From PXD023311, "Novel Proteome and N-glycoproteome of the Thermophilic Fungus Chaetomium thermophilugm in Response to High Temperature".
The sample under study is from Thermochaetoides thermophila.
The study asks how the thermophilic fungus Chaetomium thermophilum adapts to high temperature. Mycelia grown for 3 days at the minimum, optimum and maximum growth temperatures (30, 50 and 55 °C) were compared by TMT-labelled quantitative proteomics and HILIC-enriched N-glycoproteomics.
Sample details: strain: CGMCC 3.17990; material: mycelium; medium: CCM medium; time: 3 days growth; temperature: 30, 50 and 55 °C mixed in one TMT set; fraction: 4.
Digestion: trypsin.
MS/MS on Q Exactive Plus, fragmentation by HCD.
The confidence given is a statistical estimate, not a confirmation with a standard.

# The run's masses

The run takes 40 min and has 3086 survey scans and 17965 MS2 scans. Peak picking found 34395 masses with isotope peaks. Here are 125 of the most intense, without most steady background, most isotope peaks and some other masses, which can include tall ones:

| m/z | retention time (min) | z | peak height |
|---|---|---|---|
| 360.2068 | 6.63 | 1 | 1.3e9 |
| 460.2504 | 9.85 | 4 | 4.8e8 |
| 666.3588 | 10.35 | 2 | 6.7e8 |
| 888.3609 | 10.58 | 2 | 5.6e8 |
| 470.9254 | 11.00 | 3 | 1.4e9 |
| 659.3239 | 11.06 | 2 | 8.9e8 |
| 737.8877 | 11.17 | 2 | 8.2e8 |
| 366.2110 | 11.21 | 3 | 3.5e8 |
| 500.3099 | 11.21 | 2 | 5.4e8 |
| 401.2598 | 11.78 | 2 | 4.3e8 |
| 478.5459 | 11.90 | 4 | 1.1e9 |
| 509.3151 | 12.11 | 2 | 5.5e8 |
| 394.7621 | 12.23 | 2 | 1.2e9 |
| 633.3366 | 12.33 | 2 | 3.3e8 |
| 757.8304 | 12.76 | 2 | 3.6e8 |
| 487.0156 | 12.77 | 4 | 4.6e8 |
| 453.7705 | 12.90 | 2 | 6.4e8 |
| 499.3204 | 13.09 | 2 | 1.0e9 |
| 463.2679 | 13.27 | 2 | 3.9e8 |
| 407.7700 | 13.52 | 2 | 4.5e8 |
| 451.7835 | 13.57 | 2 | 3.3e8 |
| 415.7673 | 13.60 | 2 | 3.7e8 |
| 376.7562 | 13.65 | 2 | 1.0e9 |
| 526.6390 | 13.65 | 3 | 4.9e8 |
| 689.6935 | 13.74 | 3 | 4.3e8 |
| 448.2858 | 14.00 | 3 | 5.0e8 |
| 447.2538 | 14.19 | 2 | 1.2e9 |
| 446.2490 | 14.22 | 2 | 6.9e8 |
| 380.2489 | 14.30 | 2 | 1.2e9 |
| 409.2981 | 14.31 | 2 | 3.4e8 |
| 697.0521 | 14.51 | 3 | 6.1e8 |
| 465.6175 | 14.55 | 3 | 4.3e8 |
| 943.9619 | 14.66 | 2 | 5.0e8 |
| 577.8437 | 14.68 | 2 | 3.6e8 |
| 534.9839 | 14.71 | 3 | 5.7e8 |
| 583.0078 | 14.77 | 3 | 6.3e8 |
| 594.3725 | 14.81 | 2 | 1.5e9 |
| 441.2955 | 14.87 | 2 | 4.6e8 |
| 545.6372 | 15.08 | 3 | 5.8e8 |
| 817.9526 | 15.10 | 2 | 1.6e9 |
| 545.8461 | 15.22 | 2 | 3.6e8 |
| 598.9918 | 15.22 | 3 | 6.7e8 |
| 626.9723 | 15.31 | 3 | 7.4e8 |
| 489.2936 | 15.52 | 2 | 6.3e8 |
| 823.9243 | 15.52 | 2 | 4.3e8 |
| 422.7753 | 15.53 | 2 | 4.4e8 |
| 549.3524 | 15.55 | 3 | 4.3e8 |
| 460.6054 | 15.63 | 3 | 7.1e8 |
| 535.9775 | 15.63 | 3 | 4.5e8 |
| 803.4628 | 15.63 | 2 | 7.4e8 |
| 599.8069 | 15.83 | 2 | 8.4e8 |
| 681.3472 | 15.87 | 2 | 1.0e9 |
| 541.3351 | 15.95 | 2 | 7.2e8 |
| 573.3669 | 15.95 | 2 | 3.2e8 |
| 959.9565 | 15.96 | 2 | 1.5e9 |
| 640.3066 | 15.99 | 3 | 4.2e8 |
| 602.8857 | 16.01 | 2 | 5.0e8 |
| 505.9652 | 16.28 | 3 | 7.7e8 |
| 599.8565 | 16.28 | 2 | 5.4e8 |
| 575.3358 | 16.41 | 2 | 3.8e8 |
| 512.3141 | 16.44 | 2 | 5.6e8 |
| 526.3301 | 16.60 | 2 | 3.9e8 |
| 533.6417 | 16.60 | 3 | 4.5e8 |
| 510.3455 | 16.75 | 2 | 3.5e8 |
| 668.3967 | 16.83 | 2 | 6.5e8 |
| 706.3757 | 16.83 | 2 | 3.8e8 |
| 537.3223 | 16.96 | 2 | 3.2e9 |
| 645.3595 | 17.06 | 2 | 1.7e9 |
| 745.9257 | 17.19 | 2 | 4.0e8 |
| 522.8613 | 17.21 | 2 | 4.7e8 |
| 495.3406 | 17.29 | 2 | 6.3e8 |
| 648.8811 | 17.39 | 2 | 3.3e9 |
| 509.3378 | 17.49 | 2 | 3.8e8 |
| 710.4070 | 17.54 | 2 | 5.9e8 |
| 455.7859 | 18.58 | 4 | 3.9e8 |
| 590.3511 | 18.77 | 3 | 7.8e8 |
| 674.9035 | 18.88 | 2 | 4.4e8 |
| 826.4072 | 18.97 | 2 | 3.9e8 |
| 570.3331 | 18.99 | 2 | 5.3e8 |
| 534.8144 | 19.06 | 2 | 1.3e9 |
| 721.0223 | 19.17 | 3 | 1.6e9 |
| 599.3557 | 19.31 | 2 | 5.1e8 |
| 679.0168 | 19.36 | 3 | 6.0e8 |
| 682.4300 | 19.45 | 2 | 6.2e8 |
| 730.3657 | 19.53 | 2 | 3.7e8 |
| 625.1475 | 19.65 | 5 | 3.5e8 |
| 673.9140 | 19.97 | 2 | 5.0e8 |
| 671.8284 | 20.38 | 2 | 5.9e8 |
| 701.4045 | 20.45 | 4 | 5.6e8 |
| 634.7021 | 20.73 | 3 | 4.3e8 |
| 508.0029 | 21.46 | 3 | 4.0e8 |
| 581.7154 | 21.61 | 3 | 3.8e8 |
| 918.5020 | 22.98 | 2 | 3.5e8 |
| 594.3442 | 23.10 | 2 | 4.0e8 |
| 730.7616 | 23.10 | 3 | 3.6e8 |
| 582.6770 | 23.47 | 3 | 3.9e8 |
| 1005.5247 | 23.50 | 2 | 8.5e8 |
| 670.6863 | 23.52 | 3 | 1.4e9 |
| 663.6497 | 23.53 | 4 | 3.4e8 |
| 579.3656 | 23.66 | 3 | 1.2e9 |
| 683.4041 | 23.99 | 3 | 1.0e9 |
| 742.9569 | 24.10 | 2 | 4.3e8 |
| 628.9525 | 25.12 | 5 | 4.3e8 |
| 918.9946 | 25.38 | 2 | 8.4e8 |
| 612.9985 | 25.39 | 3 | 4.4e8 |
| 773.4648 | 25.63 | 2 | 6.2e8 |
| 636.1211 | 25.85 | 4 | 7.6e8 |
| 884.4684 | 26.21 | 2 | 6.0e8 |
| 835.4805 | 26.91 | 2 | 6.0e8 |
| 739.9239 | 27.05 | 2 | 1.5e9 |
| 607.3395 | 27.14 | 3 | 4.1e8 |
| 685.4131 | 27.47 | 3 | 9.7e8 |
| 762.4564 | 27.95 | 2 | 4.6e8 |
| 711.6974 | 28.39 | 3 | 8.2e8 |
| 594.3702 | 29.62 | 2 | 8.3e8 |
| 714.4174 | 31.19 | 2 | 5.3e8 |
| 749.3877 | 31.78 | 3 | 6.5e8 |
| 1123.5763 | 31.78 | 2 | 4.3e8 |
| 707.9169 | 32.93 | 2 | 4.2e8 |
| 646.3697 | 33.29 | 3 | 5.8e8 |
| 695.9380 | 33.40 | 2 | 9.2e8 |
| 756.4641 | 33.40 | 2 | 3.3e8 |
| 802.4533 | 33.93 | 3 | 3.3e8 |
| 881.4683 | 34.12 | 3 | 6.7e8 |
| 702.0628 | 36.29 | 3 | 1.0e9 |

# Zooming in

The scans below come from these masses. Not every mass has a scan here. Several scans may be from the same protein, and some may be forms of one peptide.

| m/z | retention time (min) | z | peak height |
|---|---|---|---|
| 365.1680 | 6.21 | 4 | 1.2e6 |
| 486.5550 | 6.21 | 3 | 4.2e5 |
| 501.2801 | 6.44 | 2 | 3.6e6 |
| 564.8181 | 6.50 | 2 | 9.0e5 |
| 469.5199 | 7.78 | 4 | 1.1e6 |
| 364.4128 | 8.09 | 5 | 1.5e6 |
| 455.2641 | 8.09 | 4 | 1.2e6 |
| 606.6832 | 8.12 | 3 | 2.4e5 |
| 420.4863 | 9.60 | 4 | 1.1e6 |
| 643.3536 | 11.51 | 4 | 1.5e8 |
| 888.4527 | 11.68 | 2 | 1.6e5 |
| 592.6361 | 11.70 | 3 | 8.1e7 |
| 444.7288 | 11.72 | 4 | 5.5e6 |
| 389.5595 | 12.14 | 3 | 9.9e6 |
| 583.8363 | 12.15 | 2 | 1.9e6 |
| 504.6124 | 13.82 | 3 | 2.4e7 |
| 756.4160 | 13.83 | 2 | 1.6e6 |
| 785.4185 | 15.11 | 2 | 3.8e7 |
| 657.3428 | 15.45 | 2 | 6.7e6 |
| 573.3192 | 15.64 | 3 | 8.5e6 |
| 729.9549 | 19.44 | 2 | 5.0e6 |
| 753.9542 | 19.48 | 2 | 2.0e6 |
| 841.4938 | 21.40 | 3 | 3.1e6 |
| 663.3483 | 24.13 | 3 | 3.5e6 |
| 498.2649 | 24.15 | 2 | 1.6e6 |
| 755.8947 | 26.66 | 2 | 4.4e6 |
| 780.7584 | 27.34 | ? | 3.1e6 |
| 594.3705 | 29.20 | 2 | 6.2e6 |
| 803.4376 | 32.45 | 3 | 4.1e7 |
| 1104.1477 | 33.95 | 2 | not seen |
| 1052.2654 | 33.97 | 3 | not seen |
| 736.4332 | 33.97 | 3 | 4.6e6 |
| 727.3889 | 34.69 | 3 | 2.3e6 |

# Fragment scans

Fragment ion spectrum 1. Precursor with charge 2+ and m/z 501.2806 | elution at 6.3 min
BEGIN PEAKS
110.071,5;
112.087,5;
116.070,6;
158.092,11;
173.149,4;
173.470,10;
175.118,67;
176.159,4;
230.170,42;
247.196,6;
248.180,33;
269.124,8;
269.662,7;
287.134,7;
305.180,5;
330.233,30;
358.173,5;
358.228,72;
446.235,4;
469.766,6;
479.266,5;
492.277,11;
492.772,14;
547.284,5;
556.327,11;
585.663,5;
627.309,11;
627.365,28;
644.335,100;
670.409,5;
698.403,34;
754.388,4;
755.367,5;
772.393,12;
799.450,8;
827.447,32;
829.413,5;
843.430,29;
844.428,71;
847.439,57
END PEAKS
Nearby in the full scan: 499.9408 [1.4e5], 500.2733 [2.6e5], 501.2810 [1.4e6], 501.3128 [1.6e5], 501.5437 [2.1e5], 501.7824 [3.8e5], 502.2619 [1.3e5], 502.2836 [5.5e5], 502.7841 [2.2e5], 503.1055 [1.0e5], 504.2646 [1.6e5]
Explained peaks: {"imm. R-NH3": 112.087, "y1-NH3": 158.092, "y1": 175.118, "intact tag": 230.170, "y2-NH3": 287.134, "a1": 330.233, "y3-NH3": 358.173, "b1": 358.228, "y4": 446.235, "precursor-H2O++": 492.277, "precursor-NH3++": 492.772, "y5": 547.284, "b3": 556.327, "y6-NH3": 627.309, "b4": 627.365, "y6": 644.335, "a5": 670.409, "b5": 698.403, "a6": 799.450, "b6": 827.447}
Candidates, best first: {"[+229.1629]-QPTAAER": "99%"}

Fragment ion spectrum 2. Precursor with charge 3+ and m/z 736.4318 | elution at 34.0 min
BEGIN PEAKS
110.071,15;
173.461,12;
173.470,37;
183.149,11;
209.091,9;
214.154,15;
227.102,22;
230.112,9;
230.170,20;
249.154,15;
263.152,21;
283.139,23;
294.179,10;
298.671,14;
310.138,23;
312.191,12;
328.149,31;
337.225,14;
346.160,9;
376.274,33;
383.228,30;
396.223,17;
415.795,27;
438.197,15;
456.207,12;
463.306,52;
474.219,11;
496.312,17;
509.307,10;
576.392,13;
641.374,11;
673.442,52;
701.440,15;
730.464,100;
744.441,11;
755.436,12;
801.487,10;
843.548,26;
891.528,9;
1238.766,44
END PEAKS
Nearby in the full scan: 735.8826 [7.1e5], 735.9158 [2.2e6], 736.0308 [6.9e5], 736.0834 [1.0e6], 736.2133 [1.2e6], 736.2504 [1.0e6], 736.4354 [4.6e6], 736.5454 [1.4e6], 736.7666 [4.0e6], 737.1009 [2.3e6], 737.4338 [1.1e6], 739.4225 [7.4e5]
Explained peaks: {"b2-H2O": 227.102, "internal TQ": 230.112, "intact tag": 230.170, "internal PGQ": 283.139, "internal PTL-H2O": 294.179, "internal PTL": 312.191, "b3-H2O": 328.149, "y4++": 337.225, "b3": 346.160, "y1": 376.274, "internal PTLA": 383.228, "internal LPGQ": 396.223, "b4-H2O": 456.207, "y2": 463.306, "b4": 474.219, "internal PTLAL": 496.312, "internal PGQLL": 509.307, "y3": 576.392, "y4": 673.442, "y5": 730.464, "y6": 843.548, "y10": 1238.766}
Candidates, best first: {"[+42.0106]-TTTQPTLALPGQLLGPISK[+229.1629]": "99%"}

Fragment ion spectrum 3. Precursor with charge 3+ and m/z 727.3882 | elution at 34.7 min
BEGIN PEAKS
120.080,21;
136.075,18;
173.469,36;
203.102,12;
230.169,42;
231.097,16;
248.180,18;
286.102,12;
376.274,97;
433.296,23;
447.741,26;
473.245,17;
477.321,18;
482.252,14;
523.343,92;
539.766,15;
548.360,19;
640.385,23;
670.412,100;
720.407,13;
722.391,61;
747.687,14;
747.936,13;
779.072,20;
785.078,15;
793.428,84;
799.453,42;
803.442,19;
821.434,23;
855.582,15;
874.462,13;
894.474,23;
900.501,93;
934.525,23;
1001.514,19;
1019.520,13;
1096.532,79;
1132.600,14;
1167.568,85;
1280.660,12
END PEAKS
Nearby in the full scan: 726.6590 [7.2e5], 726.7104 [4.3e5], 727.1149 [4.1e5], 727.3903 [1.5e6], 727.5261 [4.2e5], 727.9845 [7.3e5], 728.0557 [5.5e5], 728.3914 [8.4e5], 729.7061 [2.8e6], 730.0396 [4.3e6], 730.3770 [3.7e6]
Explained peaks: {"imm. F": 120.080, "imm. Y": 136.075, "internal TE-CO": 203.102, "intact tag": 230.169, "internal TE": 231.097, "y1": 376.274, "y2": 523.343, "y3": 670.412, "b4": 722.391, "b5": 793.428, "y4": 799.453, "b6": 894.474, "y5": 900.501, "b8": 1096.532, "b9": 1167.568, "b10": 1280.660}
Candidates, best first: {"[+229.1629]-LSYEATSDAITEFFK[+229.1629]": "99%"}

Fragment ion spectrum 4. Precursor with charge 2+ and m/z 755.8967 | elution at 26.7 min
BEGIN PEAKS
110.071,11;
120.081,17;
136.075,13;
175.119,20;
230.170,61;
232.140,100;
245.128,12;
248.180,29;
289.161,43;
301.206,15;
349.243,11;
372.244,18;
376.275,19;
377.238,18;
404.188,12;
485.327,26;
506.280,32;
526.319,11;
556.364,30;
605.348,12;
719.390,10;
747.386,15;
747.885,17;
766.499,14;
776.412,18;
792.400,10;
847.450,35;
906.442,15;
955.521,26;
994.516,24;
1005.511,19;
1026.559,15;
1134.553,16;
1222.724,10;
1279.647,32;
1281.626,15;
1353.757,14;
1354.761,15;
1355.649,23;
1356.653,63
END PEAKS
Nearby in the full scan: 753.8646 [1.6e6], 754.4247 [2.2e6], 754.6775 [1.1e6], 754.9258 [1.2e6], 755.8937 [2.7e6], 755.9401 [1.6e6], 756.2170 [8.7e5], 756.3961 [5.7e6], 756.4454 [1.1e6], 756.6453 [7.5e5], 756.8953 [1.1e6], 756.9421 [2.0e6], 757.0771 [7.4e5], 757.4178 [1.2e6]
Explained peaks: {"imm. F": 120.081, "y1": 175.119, "intact tag": 230.170, "y2": 232.140, "a1": 349.243, "b1": 377.238, "y4": 404.188, "b2": 506.280, "b3": 605.348, "b4": 719.390, "precursor-NH3++": 747.386, "precursor-NH3++ M+1": 747.885, "b5": 776.412, "y8": 792.400, "b6": 847.450, "y9": 906.442, "b7": 994.516, "y10": 1005.511, "y11": 1134.553, "b10": 1279.647}
Candidates, best first: {"[+229.1629]-FEVNGAFLGDGR": "99%"}

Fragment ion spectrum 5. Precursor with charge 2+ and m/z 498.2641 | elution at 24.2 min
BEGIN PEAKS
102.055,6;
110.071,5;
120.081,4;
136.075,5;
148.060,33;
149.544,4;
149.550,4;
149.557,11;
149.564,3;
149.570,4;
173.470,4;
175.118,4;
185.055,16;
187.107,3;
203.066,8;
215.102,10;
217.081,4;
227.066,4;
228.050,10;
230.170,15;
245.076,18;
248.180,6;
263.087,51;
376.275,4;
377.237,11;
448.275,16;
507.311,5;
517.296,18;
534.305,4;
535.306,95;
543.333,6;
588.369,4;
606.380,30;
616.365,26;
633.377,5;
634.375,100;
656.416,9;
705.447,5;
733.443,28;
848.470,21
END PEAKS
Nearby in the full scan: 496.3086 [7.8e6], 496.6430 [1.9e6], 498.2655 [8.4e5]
Explained peaks: {"imm. E": 102.055, "imm. F": 120.081, "y1": 148.060, "internal SV": 187.107, "internal VD": 215.102, "intact tag": 230.170, "y2-H2O": 245.076, "y2": 263.087, "b1": 377.237, "b2": 448.275, "a3": 507.311, "b3-H2O": 517.296, "b3": 535.306, "a4": 606.380, "b4-H2O": 616.365, "b4": 634.375, "a5": 705.447, "b5": 733.443, "b6": 848.470}
Candidates, best first: {"[+229.1629]-FASVVDE": "99%"}

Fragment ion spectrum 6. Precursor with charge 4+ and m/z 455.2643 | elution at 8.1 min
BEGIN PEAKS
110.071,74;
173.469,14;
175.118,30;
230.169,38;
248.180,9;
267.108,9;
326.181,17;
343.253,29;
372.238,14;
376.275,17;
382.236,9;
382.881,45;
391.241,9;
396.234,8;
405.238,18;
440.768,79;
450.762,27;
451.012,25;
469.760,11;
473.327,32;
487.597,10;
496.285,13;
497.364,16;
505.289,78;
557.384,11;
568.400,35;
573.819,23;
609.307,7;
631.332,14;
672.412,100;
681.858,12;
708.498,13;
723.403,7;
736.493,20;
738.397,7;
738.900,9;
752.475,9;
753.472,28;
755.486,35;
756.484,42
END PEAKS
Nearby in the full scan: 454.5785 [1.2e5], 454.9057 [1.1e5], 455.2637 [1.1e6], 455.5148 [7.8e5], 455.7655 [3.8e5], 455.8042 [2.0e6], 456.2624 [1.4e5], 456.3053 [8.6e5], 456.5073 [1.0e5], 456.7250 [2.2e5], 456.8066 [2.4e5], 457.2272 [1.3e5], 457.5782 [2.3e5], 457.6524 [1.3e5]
Explained peaks: {"imm. H": 110.071, "intact tag": 230.169, "internal HE": 267.108, "b1": 343.253, "y4++": 372.238, "y1": 376.275, "y7+++": 382.881, "b5-H2O++": 396.234, "b5++": 405.238, "y5++": 440.768, "precursor-H2O++++": 450.762, "precursor-H2O++++ M+1": 451.012, "b6++": 469.760, "y2": 473.327, "y6-H2O++": 496.285, "y6++": 505.289, "b3": 557.384, "y7++": 573.819, "y8++": 631.332, "b4": 672.412, "y9++": 681.858, "y10++": 738.397, "y10++ M+1": 738.900}
Candidates, best first: {"[+229.1629]-IITDHEHNRPK[+229.1629]": "99%"}

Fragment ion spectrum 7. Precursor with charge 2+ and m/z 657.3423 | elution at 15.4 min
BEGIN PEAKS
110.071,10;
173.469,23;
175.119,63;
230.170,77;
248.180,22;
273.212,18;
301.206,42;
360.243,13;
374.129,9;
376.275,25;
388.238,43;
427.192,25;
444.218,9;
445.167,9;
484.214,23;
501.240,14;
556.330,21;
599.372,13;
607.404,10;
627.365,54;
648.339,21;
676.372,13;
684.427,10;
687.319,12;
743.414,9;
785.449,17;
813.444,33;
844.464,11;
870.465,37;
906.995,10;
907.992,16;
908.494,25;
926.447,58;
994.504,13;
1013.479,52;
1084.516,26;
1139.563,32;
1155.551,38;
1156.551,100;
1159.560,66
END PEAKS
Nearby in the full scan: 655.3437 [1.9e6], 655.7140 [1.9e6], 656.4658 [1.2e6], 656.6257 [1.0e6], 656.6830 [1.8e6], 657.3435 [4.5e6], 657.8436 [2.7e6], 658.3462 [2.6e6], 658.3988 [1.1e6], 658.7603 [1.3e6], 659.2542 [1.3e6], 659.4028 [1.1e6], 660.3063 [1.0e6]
Explained peaks: {"y1": 175.119, "intact tag": 230.170, "a1": 273.212, "b1": 301.206, "a2": 360.243, "b2": 388.238, "y4-NH3": 427.192, "y4": 444.218, "y5-NH3": 484.214, "y5": 501.240, "b4": 556.330, "a5": 599.372, "b5": 627.365, "precursor-H2O++": 648.339, "y6": 687.319, "a6": 785.449, "b6": 813.444, "b7": 870.465, "y9": 926.447, "y10": 1013.479, "b10": 1139.563}
Candidates, best first: {"[+229.1629]-ASPAAWGPGDR": "99%"}

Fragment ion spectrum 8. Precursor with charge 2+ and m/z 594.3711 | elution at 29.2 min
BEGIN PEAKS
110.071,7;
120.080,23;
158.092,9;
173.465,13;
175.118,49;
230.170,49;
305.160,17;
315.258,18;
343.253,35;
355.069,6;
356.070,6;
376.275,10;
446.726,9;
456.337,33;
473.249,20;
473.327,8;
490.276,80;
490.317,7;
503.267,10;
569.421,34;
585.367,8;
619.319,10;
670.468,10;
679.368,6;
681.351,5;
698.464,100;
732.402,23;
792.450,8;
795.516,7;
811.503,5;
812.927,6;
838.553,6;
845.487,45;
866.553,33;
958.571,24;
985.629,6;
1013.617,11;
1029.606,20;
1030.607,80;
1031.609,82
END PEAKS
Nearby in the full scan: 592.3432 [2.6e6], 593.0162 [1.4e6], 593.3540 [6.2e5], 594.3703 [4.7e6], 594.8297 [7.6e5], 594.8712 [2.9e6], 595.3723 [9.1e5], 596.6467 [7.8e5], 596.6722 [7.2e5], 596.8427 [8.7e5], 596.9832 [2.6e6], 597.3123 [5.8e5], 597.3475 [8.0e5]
Explained peaks: {"imm. F": 120.080, "y1-NH3": 158.092, "y1": 175.118, "intact tag": 230.170, "y2-NH3": 305.160, "a1": 315.258, "b1": 343.253, "b2": 456.337, "y4-NH3": 473.249, "y4": 490.276, "b3": 569.421, "precursor-H2O++": 585.367, "y5": 619.319, "a4": 670.468, "b4": 698.464, "y6": 732.402, "b5": 795.516, "a6": 838.553, "y7": 845.487, "b6": 866.553, "a7": 985.629, "b7": 1013.617}
Candidates, best first: {"[+229.1629]-LLLEPAFR": "99%"}

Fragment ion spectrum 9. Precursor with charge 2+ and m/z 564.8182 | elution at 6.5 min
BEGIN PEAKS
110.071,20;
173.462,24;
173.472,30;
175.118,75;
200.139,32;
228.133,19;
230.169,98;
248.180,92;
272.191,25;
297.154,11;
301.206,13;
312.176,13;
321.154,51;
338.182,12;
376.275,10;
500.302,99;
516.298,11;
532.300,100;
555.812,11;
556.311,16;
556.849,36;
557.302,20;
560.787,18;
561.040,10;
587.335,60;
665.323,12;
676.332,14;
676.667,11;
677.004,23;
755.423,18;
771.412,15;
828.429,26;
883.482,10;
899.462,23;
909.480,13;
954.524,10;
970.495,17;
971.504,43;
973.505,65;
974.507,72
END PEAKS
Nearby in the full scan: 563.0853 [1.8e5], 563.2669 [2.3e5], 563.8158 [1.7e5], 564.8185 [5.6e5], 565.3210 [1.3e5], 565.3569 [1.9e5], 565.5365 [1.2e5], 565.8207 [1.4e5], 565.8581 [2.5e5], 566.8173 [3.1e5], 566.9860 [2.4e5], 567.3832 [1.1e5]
Explained peaks: {"y1": 175.118, "intact tag": 230.169, "internal PAQ": 297.154, "b1": 301.206, "b4": 516.298, "precursor-H2O++": 555.812, "precursor-NH3++": 556.311, "b5": 587.335, "b7": 755.423, "y8": 771.412, "y9": 828.429, "b8": 883.482, "b9": 954.524}
Candidates, best first: {"[+229.1629]-AGSAAPAQAR": "99%"}

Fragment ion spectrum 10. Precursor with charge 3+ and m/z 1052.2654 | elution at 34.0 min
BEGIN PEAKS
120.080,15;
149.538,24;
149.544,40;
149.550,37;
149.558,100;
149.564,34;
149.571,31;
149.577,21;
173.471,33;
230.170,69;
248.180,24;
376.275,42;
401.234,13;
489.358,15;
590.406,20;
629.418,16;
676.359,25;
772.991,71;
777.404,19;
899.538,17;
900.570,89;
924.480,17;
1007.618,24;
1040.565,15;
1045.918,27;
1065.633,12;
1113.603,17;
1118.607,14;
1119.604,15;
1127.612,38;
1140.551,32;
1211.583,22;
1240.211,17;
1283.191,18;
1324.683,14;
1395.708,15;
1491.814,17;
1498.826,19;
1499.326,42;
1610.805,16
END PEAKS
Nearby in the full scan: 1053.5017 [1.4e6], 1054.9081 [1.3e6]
Explained peaks: {"imm. F": 120.080, "intact tag": 230.170, "y1": 376.275, "b2": 401.234, "y2": 489.358, "y3": 590.406, "y7++": 629.418, "b4": 676.359, "y10++": 772.991, "b5": 777.404, "y6": 900.570, "b6": 924.480, "y15++": 1007.618, "precursor-H2O+++": 1045.918, "b17-H2O++": 1118.607, "b17++": 1127.612, "b8": 1140.551, "b9": 1211.583, "b10": 1324.683, "b11": 1395.708}
Candidates, best first: {"[+229.1629]-NGFQTFTDALAVDLSSK[+229.1629]PNVTIK[+229.1629] at M+1": "99%"}

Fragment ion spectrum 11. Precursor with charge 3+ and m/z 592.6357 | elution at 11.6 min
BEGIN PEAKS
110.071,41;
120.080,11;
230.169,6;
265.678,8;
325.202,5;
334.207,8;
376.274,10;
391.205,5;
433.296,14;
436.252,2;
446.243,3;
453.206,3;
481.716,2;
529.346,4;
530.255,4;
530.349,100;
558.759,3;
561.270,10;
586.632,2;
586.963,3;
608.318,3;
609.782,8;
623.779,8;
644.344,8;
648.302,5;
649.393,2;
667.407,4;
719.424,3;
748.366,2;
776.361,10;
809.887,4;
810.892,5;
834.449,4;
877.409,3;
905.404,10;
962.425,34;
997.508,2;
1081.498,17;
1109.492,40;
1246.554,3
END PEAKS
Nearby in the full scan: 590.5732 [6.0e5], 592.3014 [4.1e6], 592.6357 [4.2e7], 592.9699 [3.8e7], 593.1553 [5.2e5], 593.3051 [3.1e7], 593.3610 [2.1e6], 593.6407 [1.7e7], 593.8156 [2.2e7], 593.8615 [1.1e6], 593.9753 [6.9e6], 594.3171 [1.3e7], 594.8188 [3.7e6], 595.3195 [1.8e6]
Explained peaks: {"imm. H": 110.071, "imm. F": 120.080, "intact tag": 230.169, "y3++": 265.678, "y4++": 334.207, "y1": 376.274, "y2": 433.296, "y6++": 436.252, "b2": 446.243, "y3": 530.349, "b3": 561.270, "precursor-H2O+++": 586.632, "precursor-NH3+++": 586.963, "y9++": 608.318, "b9++": 623.779, "b4": 648.302, "y4-H2O": 649.393, "y4": 667.407, "a5": 748.366, "b5": 776.361, "a6": 877.409, "b6": 905.404, "b7": 962.425, "a8": 1081.498, "b8": 1109.492, "b9": 1246.554}
Candidates, best first: {"[+229.1629]-TDDSQEGFHPGK[+229.1629]": "99%"}

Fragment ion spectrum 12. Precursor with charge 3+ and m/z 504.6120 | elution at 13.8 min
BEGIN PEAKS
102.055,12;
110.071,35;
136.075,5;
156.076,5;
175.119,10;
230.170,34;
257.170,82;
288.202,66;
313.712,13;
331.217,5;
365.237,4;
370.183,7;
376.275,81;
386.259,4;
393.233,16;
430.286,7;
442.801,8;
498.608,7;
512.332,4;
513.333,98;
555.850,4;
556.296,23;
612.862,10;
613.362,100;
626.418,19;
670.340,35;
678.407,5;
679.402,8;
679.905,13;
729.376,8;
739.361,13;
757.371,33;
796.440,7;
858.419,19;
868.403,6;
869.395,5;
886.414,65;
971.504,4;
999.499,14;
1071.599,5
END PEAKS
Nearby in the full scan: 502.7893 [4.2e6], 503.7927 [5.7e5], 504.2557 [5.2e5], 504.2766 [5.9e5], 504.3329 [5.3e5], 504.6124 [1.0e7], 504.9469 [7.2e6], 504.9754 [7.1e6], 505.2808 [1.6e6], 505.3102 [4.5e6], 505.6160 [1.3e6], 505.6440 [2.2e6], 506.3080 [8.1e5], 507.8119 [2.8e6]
Explained peaks: {"imm. E": 102.055, "imm. H": 110.071, "imm. Y": 136.075, "intact tag": 230.170, "y2++": 257.170, "y3++": 313.712, "a1": 365.237, "y1": 376.275, "b1": 393.233, "precursor-H2O+++": 498.608, "y2": 513.333, "b2": 556.296, "y3": 626.418, "b3": 670.340, "a4": 729.376, "b4-H2O": 739.361, "b4": 757.371, "a5": 858.419, "b5-H2O": 868.403, "b5": 886.414, "a6": 971.504, "b6": 999.499}
Candidates, best first: {"[+229.1629]-YYNSEIHK[+229.1629]": "99%"}

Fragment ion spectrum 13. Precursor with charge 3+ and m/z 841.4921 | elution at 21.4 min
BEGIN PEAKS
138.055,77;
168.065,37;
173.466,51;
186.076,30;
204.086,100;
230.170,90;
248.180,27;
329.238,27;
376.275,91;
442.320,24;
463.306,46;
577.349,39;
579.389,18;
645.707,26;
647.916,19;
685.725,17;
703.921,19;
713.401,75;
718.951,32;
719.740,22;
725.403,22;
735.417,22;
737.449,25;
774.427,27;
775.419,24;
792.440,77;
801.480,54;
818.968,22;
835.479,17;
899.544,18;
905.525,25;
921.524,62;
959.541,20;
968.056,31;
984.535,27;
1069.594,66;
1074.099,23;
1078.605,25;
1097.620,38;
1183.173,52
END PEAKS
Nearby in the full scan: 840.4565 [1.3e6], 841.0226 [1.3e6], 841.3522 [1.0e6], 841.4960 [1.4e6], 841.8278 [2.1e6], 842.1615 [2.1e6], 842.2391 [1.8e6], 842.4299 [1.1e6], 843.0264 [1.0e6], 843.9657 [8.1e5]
Explained peaks: {"intact tag": 230.170, "b1": 329.238, "y1": 376.275, "b2": 442.320, "y8++": 703.921, "y4": 725.403, "b9++": 737.449, "b10++": 801.480, "y10++": 818.968, "b12++": 899.544, "y6": 921.524, "y13++": 984.535, "b15++": 1074.099, "y15++": 1097.620}
Candidates, best first: {"[+229.1629]-VLITTETEK[+229.1629]QPVAYDK[+229.1629]": "99%"}

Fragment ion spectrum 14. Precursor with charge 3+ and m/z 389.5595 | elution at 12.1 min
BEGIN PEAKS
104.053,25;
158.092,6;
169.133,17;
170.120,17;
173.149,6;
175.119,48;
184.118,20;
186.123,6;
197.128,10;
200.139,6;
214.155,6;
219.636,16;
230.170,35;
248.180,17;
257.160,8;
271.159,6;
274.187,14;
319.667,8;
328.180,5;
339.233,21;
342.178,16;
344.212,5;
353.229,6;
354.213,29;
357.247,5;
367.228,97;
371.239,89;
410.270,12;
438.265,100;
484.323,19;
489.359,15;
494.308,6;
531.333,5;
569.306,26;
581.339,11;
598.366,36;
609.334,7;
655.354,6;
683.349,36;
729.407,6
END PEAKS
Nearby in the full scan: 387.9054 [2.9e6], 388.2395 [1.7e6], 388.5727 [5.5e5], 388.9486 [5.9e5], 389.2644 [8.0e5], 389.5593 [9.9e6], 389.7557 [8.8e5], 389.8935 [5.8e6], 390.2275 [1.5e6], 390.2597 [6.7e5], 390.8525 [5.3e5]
Explained peaks: {"imm. M": 104.053, "y1-NH3": 158.092, "internal PV-CO": 169.133, "y1": 175.119, "b1++": 184.118, "y3++": 186.123, "internal PV": 197.128, "b2++": 219.636, "intact tag": 230.170, "y2-NH3": 257.160, "y2": 274.187, "a1": 339.233, "b4++": 342.178, "y3-H2O": 353.229, "y3-NH3": 354.213, "b1": 367.228, "y3": 371.239, "a2": 410.270, "b2": 438.265, "y4": 484.323, "b3": 569.306, "y5-NH3": 581.339, "y5": 598.366, "a4": 655.354, "b4": 683.349, "y6": 729.407}
Candidates, best first: {"[+229.1629]-HAMNLPVR": "99%"}

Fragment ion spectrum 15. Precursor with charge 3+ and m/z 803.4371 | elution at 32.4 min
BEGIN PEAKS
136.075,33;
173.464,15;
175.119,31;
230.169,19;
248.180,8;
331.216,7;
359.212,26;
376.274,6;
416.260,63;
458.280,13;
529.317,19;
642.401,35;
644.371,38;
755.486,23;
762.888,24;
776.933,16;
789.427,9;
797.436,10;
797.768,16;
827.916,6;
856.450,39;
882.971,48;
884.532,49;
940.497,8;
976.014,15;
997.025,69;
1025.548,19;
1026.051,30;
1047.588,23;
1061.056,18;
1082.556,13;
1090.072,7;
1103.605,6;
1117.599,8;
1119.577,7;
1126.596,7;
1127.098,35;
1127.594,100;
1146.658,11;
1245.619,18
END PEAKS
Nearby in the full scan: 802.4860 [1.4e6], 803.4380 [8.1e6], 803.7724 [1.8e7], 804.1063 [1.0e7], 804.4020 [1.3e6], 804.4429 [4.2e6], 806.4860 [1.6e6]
Explained peaks: {"imm. Y": 136.075, "y1": 175.119, "intact tag": 230.169, "a1": 331.216, "b1": 359.212, "y3": 416.260, "b2": 458.280, "b3": 529.317, "b4": 642.401, "y5": 644.371, "b5": 755.486, "y12++": 762.888, "b11++": 776.933, "precursor-H2O+++": 797.436, "precursor-NH3+++": 797.768, "y7": 856.450, "b13++": 882.971, "b6": 884.532, "y15++": 940.497, "y16++": 976.014, "b15++": 997.025, "y17++": 1025.548, "y17++ M+1": 1026.051, "b7": 1047.588, "b16++": 1061.056, "y9-NH3": 1082.556, "b17++": 1117.599, "b8": 1146.658, "y10-NH3": 1245.619}
Candidates, best first: {"[+229.1629]-EVALLEYVYSRPDLDQLR": "99%"}

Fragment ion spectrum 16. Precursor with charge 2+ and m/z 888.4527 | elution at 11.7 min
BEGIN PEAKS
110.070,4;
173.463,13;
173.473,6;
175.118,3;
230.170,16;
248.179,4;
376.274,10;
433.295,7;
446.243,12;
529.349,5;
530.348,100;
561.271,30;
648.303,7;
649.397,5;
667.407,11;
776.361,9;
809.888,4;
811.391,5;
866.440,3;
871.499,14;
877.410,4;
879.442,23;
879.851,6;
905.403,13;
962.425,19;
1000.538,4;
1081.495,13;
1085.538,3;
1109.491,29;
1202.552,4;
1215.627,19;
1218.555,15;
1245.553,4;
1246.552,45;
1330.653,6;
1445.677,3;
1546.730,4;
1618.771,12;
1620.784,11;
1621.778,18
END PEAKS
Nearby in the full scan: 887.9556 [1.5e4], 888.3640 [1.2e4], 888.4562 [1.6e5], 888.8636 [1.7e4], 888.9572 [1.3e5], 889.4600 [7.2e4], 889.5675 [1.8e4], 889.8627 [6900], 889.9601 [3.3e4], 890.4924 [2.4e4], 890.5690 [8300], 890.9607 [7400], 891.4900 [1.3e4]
The same neutral mass as scan 11, in a different charge state and at about the same time. Shared peaks include that scan's b6, b7, b8, b9, y1, y2, y3 and y4.
Explained peaks: {"imm. H": 110.070, "intact tag": 230.170, "y1": 376.274, "y2": 433.295, "b2": 446.243, "y3": 530.348, "b3": 561.271, "b4": 648.303, "y4-H2O": 649.397, "y4": 667.407, "b5": 776.361, "y6": 871.499, "a6": 877.410, "precursor-H2O++": 879.442, "b6": 905.403, "b7": 962.425, "y7": 1000.538, "a8": 1081.495, "b8": 1109.491, "y9": 1215.627, "a9": 1218.555, "b9": 1246.552, "y10": 1330.653, "y11": 1445.677}
Candidates, best first: {"[+229.1629]-TDDSQEGFHPGK[+229.1629]": "99%"}

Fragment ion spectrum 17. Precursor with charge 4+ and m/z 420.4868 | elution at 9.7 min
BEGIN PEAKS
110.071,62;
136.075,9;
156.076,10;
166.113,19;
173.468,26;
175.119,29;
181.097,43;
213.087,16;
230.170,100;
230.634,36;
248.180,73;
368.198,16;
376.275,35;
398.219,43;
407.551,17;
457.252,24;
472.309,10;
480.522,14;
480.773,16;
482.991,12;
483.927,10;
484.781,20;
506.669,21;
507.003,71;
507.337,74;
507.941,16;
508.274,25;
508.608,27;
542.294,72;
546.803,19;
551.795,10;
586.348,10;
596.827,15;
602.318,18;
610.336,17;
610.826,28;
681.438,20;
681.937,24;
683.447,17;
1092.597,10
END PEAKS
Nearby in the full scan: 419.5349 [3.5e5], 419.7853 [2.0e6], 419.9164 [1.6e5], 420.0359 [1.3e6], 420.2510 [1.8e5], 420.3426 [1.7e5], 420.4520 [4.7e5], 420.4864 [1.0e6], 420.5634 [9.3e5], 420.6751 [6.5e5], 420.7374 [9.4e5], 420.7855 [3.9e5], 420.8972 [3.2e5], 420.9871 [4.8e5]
Explained peaks: {"y2++": 166.113, "y1": 175.119, "intact tag": 230.170, "y3++": 230.634, "b6++": 610.336}
Candidates, best first: {"[+229.1629]-TWSK[+229.1629]EEERR": "90%"}

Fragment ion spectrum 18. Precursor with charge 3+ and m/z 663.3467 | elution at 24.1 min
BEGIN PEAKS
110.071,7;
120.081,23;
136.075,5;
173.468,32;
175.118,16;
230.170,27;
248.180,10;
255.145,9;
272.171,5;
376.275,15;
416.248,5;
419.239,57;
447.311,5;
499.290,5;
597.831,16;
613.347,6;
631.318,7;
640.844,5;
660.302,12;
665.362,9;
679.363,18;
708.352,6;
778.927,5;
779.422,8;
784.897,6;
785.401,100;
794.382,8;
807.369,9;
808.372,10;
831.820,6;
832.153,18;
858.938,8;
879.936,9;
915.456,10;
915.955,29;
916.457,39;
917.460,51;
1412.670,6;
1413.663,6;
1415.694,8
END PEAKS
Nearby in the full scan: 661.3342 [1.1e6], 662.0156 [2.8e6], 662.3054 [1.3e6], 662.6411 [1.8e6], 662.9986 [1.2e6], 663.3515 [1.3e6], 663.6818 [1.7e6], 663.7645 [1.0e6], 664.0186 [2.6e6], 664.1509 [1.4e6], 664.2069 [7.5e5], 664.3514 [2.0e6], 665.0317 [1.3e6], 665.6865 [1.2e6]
Explained peaks: {"imm. F": 120.081, "imm. Y": 136.075, "y1": 175.118, "intact tag": 230.170, "y2-NH3": 255.145, "y2": 272.171, "b1": 416.248, "y3": 419.239, "b5++": 597.831, "y5": 631.318, "y8++": 640.844, "b6++": 679.363, "b3": 708.352, "b8++": 785.401, "y6": 794.382, "b9++": 858.938}
Candidates, best first: {"[+229.1629]-WYEK[+229.1629]EYPDFPR": "99%"}

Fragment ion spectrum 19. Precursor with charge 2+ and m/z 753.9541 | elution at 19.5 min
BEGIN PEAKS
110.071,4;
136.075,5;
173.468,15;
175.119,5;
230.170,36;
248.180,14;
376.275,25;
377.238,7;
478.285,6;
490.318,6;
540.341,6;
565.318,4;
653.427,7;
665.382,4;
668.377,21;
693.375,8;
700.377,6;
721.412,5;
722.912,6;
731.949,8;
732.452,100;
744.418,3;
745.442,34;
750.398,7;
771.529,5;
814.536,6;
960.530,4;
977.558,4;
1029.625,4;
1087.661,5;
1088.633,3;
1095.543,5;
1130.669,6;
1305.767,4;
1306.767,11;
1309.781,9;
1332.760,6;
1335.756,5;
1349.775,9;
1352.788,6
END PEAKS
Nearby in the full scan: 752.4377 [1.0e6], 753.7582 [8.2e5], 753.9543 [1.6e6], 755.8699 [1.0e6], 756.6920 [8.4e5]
Explained peaks: no ion series assigned
Candidates, best first: none found

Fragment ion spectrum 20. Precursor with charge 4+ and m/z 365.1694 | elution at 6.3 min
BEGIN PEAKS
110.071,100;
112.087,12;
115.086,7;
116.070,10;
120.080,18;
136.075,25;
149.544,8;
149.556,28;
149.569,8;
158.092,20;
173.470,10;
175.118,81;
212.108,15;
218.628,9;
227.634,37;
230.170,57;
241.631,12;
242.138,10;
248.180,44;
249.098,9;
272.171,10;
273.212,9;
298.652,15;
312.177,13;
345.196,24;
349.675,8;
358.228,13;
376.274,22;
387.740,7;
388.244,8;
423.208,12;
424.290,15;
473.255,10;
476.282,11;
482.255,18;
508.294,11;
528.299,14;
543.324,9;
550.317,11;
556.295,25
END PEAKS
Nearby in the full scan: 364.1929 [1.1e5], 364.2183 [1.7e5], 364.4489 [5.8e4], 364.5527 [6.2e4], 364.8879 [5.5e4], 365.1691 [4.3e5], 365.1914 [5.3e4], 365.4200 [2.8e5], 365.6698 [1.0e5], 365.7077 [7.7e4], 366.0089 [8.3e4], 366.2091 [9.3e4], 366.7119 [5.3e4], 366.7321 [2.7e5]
Explained peaks: {"imm. H": 110.071, "imm. R-NH3": 112.087, "imm. F": 120.080, "y1-NH3": 158.092, "y1": 175.118, "y3-NH3++": 212.108, "intact tag": 230.170, "b2++": 241.631, "b3++": 298.652, "y2": 312.177, "b1": 345.196, "y3-NH3": 423.208, "b2": 482.255}
Candidates, best first: {"[+229.1629]-DHNFC[+57.0215]DQHR": "98%"}

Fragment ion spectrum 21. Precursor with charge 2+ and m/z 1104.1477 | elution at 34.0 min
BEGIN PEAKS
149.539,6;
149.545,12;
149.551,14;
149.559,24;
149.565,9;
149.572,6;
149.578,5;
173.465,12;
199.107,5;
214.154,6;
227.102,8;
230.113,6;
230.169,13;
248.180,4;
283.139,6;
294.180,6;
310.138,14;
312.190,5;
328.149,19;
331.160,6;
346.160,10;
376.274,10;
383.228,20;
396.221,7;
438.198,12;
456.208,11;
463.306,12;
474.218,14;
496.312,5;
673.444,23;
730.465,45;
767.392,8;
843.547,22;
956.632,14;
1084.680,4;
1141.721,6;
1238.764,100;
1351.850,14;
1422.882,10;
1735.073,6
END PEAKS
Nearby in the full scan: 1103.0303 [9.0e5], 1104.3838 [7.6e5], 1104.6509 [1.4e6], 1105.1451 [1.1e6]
The same neutral mass as scan 2, in a different charge state and at about the same time. Recurring here: that scan's b3, b4, y1, y2, y4, y5, y6 and y10.
Explained peaks: {"internal PT": 199.107, "b2-H2O": 227.102, "internal TQ": 230.113, "intact tag": 230.169, "internal PGQ": 283.139, "internal PTL-H2O": 294.180, "internal PTL": 312.190, "b3-H2O": 328.149, "internal TTQ": 331.160, "b3": 346.160, "y1": 376.274, "internal PTLA": 383.228, "internal LPGQ": 396.221, "b4-H2O": 456.208, "y2": 463.306, "b4": 474.218, "internal PTLAL": 496.312, "y4": 673.444, "y5": 730.465, "b7-H2O": 767.392, "y6": 843.547, "y7": 956.632, "y8": 1084.680, "y9": 1141.721, "y10": 1238.764, "y11": 1351.850, "y12": 1422.882}
Candidates, best first: {"[+42.0106]-TTTQPTLALPGQLLGPISK[+229.1629]": "99%"}

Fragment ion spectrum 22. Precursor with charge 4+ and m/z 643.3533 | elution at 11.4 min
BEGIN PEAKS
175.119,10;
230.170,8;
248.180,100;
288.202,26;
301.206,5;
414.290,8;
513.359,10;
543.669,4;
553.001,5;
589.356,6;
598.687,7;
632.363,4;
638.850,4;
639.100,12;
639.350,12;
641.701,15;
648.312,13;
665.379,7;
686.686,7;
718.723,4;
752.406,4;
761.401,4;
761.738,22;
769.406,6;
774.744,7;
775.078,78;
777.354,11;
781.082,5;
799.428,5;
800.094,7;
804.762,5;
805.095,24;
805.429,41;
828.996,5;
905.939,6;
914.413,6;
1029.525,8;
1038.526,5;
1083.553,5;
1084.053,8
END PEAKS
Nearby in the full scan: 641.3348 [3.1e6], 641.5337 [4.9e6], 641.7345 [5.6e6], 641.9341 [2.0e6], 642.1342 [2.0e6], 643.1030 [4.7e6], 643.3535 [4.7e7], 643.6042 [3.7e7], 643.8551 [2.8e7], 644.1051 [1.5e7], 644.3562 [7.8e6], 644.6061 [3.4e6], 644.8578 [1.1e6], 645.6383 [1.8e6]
Explained peaks: no ion series assigned
Candidates, best first: not identified

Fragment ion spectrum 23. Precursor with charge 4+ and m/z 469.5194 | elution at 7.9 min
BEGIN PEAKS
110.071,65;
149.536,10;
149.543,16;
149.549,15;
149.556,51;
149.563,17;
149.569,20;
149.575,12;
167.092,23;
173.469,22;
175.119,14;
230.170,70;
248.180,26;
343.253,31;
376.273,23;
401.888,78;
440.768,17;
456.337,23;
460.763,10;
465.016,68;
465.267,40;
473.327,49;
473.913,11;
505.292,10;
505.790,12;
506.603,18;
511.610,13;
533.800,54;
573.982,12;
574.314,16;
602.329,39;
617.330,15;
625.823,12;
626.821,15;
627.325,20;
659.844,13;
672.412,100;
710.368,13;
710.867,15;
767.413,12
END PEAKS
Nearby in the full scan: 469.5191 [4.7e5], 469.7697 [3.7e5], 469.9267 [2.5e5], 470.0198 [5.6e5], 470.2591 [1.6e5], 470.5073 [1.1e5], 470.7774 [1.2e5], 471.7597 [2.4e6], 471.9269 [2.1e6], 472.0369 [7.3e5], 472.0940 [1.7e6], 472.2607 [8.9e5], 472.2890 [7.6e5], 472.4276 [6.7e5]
Compared with scan 6, the neutral mass is about 57.02 Da heavier. The peaks in common include scan 6's b1, b4, y1, y2, y5++ and y6++. Moved by the same mass, divided by the ion's charge: that scan's y7++ to 602.329, y7+++ to 401.888, y8++ to 659.844, y9++ to 710.368.
Explained peaks: {"imm. H": 110.071, "intact tag": 230.170, "b1": 343.253, "y1": 376.273, "y7+++": 401.888, "y5++": 440.768, "b2": 456.337, "precursor-H2O++++": 465.016, "precursor-NH3++++": 465.267, "y2": 473.327, "y9+++": 473.913, "y6++": 505.292, "y6++ M+1": 505.790, "y10+++": 511.610, "y7++": 602.329, "y8++": 659.844, "b4": 672.412, "y9++": 710.368, "y9++ M+1": 710.867}
Candidates, best first: {"[+229.1629]-IITDH[+57.0215]EHNRPK[+229.1629]": "50%", "[+229.1629]-IITDHE[+57.0215]HNRPK[+229.1629]": "15%", "[+229.1629]-IITDHEH[+57.0215]NRPK[+229.1629]": "5%", "another sequence or form": "30%"}
Same sequence; the site is what is uncertain.

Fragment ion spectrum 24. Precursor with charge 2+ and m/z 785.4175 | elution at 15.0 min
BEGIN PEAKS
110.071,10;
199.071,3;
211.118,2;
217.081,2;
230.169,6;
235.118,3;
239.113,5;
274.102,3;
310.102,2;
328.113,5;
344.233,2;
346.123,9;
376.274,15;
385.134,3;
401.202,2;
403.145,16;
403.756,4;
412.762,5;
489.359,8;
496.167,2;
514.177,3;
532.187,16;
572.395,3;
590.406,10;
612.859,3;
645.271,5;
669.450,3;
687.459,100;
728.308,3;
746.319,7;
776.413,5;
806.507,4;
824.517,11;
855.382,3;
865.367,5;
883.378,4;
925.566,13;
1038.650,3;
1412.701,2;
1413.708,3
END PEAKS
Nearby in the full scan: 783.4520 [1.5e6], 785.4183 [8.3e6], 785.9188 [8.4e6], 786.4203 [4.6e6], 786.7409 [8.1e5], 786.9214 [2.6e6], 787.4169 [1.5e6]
Explained peaks: {"imm. H": 110.071, "b2-H2O": 199.071, "internal TH-CO": 211.118, "b2": 217.081, "intact tag": 230.169, "internal HP": 235.118, "internal TH": 239.113, "internal SEG": 274.102, "b3-H2O": 328.113, "b3": 346.123, "y1": 376.274, "b4-H2O": 385.134, "internal GEIT": 401.202, "b4": 403.145, "y2": 489.359, "b5-H2O": 514.177, "b5": 532.187, "y3-H2O": 572.395, "y3": 590.406, "y9++": 612.859, "b6": 645.271, "y4-H2O": 669.450, "y4": 687.459, "b7-H2O": 728.308, "b7": 746.319, "precursor-H2O++": 776.413, "y5-H2O": 806.507, "y5": 824.517, "a8": 855.382, "b8-H2O": 865.367, "b8": 883.378, "y6": 925.566, "y7": 1038.650}
Candidates, best first: {"[+42.0106]-SSEGEITHPTIK[+229.1629]": "99%"}

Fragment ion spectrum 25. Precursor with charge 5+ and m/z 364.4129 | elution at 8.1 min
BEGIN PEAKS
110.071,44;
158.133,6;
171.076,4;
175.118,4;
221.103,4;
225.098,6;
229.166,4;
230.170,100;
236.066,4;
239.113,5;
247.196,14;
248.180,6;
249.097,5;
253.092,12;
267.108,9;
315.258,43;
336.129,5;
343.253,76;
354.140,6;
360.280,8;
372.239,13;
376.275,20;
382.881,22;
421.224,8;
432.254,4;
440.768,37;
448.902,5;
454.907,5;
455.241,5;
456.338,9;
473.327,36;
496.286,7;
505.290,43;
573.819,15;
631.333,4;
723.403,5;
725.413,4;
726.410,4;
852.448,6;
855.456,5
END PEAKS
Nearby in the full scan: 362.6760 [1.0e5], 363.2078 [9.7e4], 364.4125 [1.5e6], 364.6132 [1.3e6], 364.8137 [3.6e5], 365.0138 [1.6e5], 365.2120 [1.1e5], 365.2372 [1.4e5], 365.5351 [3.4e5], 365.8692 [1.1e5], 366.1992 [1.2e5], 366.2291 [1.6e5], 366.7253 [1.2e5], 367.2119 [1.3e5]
The same neutral mass as scan 6, in a different charge state and at about the same time. Recurring here: scan 6's y1, y2, y4++, y5++, y6++, y7++, y7+++ and y8++.
Explained peaks: {"imm. H": 110.071, "internal DH-CO": 225.098, "intact tag": 230.170, "internal HE-CO": 239.113, "internal HE-H2O": 249.097, "internal DH": 253.092, "internal HE": 267.108, "a1": 315.258, "internal TDH-H2O": 336.129, "b1": 343.253, "internal TDH": 354.140, "y4++": 372.239, "y1": 376.275, "y7+++": 382.881, "y8+++": 421.224, "y5-NH3++": 432.254, "y5++": 440.768, "y9+++": 454.907, "y9+++ M+1": 455.241, "b2": 456.338, "y2": 473.327, "y6-H2O++": 496.286, "y6++": 505.290, "y7++": 573.819, "y8++": 631.333}
Candidates, best first: {"[+229.1629]-IITDHEHNRPK[+229.1629]": "99%"}

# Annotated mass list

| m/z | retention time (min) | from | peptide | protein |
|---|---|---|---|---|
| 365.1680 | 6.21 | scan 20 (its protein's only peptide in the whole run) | [+229.1629]-DHNFC[+57.0215]DQHR | Uncharacterized protein (G0S8D4) (rests on one peptide) |
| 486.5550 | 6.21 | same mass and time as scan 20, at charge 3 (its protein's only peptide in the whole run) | [+229.1629]-DHNFC[+57.0215]DQHR | Uncharacterized protein (G0S8D4) (rests on one peptide) |
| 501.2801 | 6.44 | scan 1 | [+229.1629]-QPTAAER | Translation initiation factor 4B-like protein (G0S6U9) |
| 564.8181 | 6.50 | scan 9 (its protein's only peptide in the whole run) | [+229.1629]-AGSAAPAQAR | SET domain-containing protein (G0S3R6) (rests on one peptide) |
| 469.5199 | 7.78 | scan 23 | [+229.1629]-IITDH[+57.0215]EHNRPK[+229.1629] (uncertain) | Translation initiation factor 4B-like protein (G0S6U9), if the peptide is right |
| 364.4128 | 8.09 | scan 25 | [+229.1629]-IITDHEHNRPK[+229.1629] | Translation initiation factor 4B-like protein (G0S6U9) |
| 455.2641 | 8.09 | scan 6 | [+229.1629]-IITDHEHNRPK[+229.1629] | Translation initiation factor 4B-like protein (G0S6U9) |
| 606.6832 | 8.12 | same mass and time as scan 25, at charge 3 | [+229.1629]-IITDHEHNRPK[+229.1629] | Translation initiation factor 4B-like protein (G0S6U9) |
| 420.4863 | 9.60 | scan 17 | [+229.1629]-TWSK[+229.1629]EEERR | Spermidine synthase-like protein (G0SE62) |
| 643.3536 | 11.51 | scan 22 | no label | - |
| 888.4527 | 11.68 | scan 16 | [+229.1629]-TDDSQEGFHPGK[+229.1629] | V-type proton ATPase catalytic subunit A (G0S792) |
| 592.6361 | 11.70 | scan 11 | [+229.1629]-TDDSQEGFHPGK[+229.1629] | V-type proton ATPase catalytic subunit A (G0S792) |
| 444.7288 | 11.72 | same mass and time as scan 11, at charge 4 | [+229.1629]-TDDSQEGFHPGK[+229.1629] | V-type proton ATPase catalytic subunit A (G0S792) |
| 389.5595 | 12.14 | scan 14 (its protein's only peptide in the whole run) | [+229.1629]-HAMNLPVR | Ribosomal protein s13-like protein (G0S836) (rests on one peptide) |
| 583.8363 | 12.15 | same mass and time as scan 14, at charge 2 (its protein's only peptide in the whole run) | [+229.1629]-HAMNLPVR | Ribosomal protein s13-like protein (G0S836) (rests on one peptide) |
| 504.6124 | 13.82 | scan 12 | [+229.1629]-YYNSEIHK[+229.1629] | Spermidine synthase-like protein (G0SE62) |
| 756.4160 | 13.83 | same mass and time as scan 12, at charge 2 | [+229.1629]-YYNSEIHK[+229.1629] | Spermidine synthase-like protein (G0SE62) |
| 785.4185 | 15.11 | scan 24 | [+42.0106]-SSEGEITHPTIK[+229.1629] | Spermidine synthase-like protein (G0SE62) |
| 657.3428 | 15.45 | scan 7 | [+229.1629]-ASPAAWGPGDR | Translation initiation factor 4B-like protein (G0S6U9) |
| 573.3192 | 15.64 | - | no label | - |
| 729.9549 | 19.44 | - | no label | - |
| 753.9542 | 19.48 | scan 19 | no label | - |
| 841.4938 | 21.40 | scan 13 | [+229.1629]-VLITTETEK[+229.1629]QPVAYDK[+229.1629] | Amine oxidase domain-containing protein (G0SCL6) |
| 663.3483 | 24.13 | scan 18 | [+229.1629]-WYEK[+229.1629]EYPDFPR | V-type proton ATPase catalytic subunit A (G0S792) |
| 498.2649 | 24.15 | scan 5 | [+229.1629]-FASVVDE | V-type proton ATPase catalytic subunit A (G0S792) |
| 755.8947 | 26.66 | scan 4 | [+229.1629]-FEVNGAFLGDGR | catechol O-methyltransferase (G0S7X6) |
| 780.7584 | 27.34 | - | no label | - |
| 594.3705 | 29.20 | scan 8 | [+229.1629]-LLLEPAFR | Amine oxidase domain-containing protein (G0SCL6) |
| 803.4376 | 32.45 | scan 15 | [+229.1629]-EVALLEYVYSRPDLDQLR | catechol O-methyltransferase (G0S7X6) |
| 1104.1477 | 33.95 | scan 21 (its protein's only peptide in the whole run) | [+42.0106]-TTTQPTLALPGQLLGPISK[+229.1629] | Putative exosome 3'->5 protein (G0SE33) (rests on one peptide) |
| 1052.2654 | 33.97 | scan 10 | [+229.1629]-NGFQTFTDALAVDLSSK[+229.1629]PNVTIK[+229.1629] at M+1 | Amine oxidase domain-containing protein (G0SCL6) |
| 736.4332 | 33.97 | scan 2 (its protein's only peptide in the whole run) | [+42.0106]-TTTQPTLALPGQLLGPISK[+229.1629] | Putative exosome 3'->5 protein (G0SE33) (rests on one peptide) |
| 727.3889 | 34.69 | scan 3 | [+229.1629]-LSYEATSDAITEFFK[+229.1629] | Translation initiation factor 4B-like protein (G0S6U9) |

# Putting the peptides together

- Scans 1, 3, 6, 7 and 25: 4 peptides of Translation initiation factor 4B-like protein (CTHT_0026950, G0S6U9, Chaetomium thermophilum). These scans cover residues 82-96, 105-115, 235-245 and 263-269 of its 526 residues. Scan 23 may belong here too.
- Scans 4 and 15: 2 peptides of catechol O-methyltransferase (CTHT_0037350, G0S7X6, Chaetomium thermophilum). These scans cover residues 15-44 of its 262 residues.
- Scans 5, 11, 16 and 18: 3 peptides of V-type proton ATPase catalytic subunit A (CTHT_0027860, G0S792, Chaetomium thermophilum). These scans cover residues 208-219, 662-672 and 803-809 of its 809 residues.
- Scans 8, 10 and 13: 3 peptides of Amine oxidase domain-containing protein (CTHT_0057670, G0SCL6, Chaetomium thermophilum). These scans cover residues 211-218, 347-369 and 386-401 of its 698 residues.
- Scans 12, 17 and 24: 3 peptides of Spermidine synthase-like protein (CTHT_0062570, G0SE62, Chaetomium thermophilum). These scans cover residues 2-13, 262-270 and 274-281 of its 296 residues.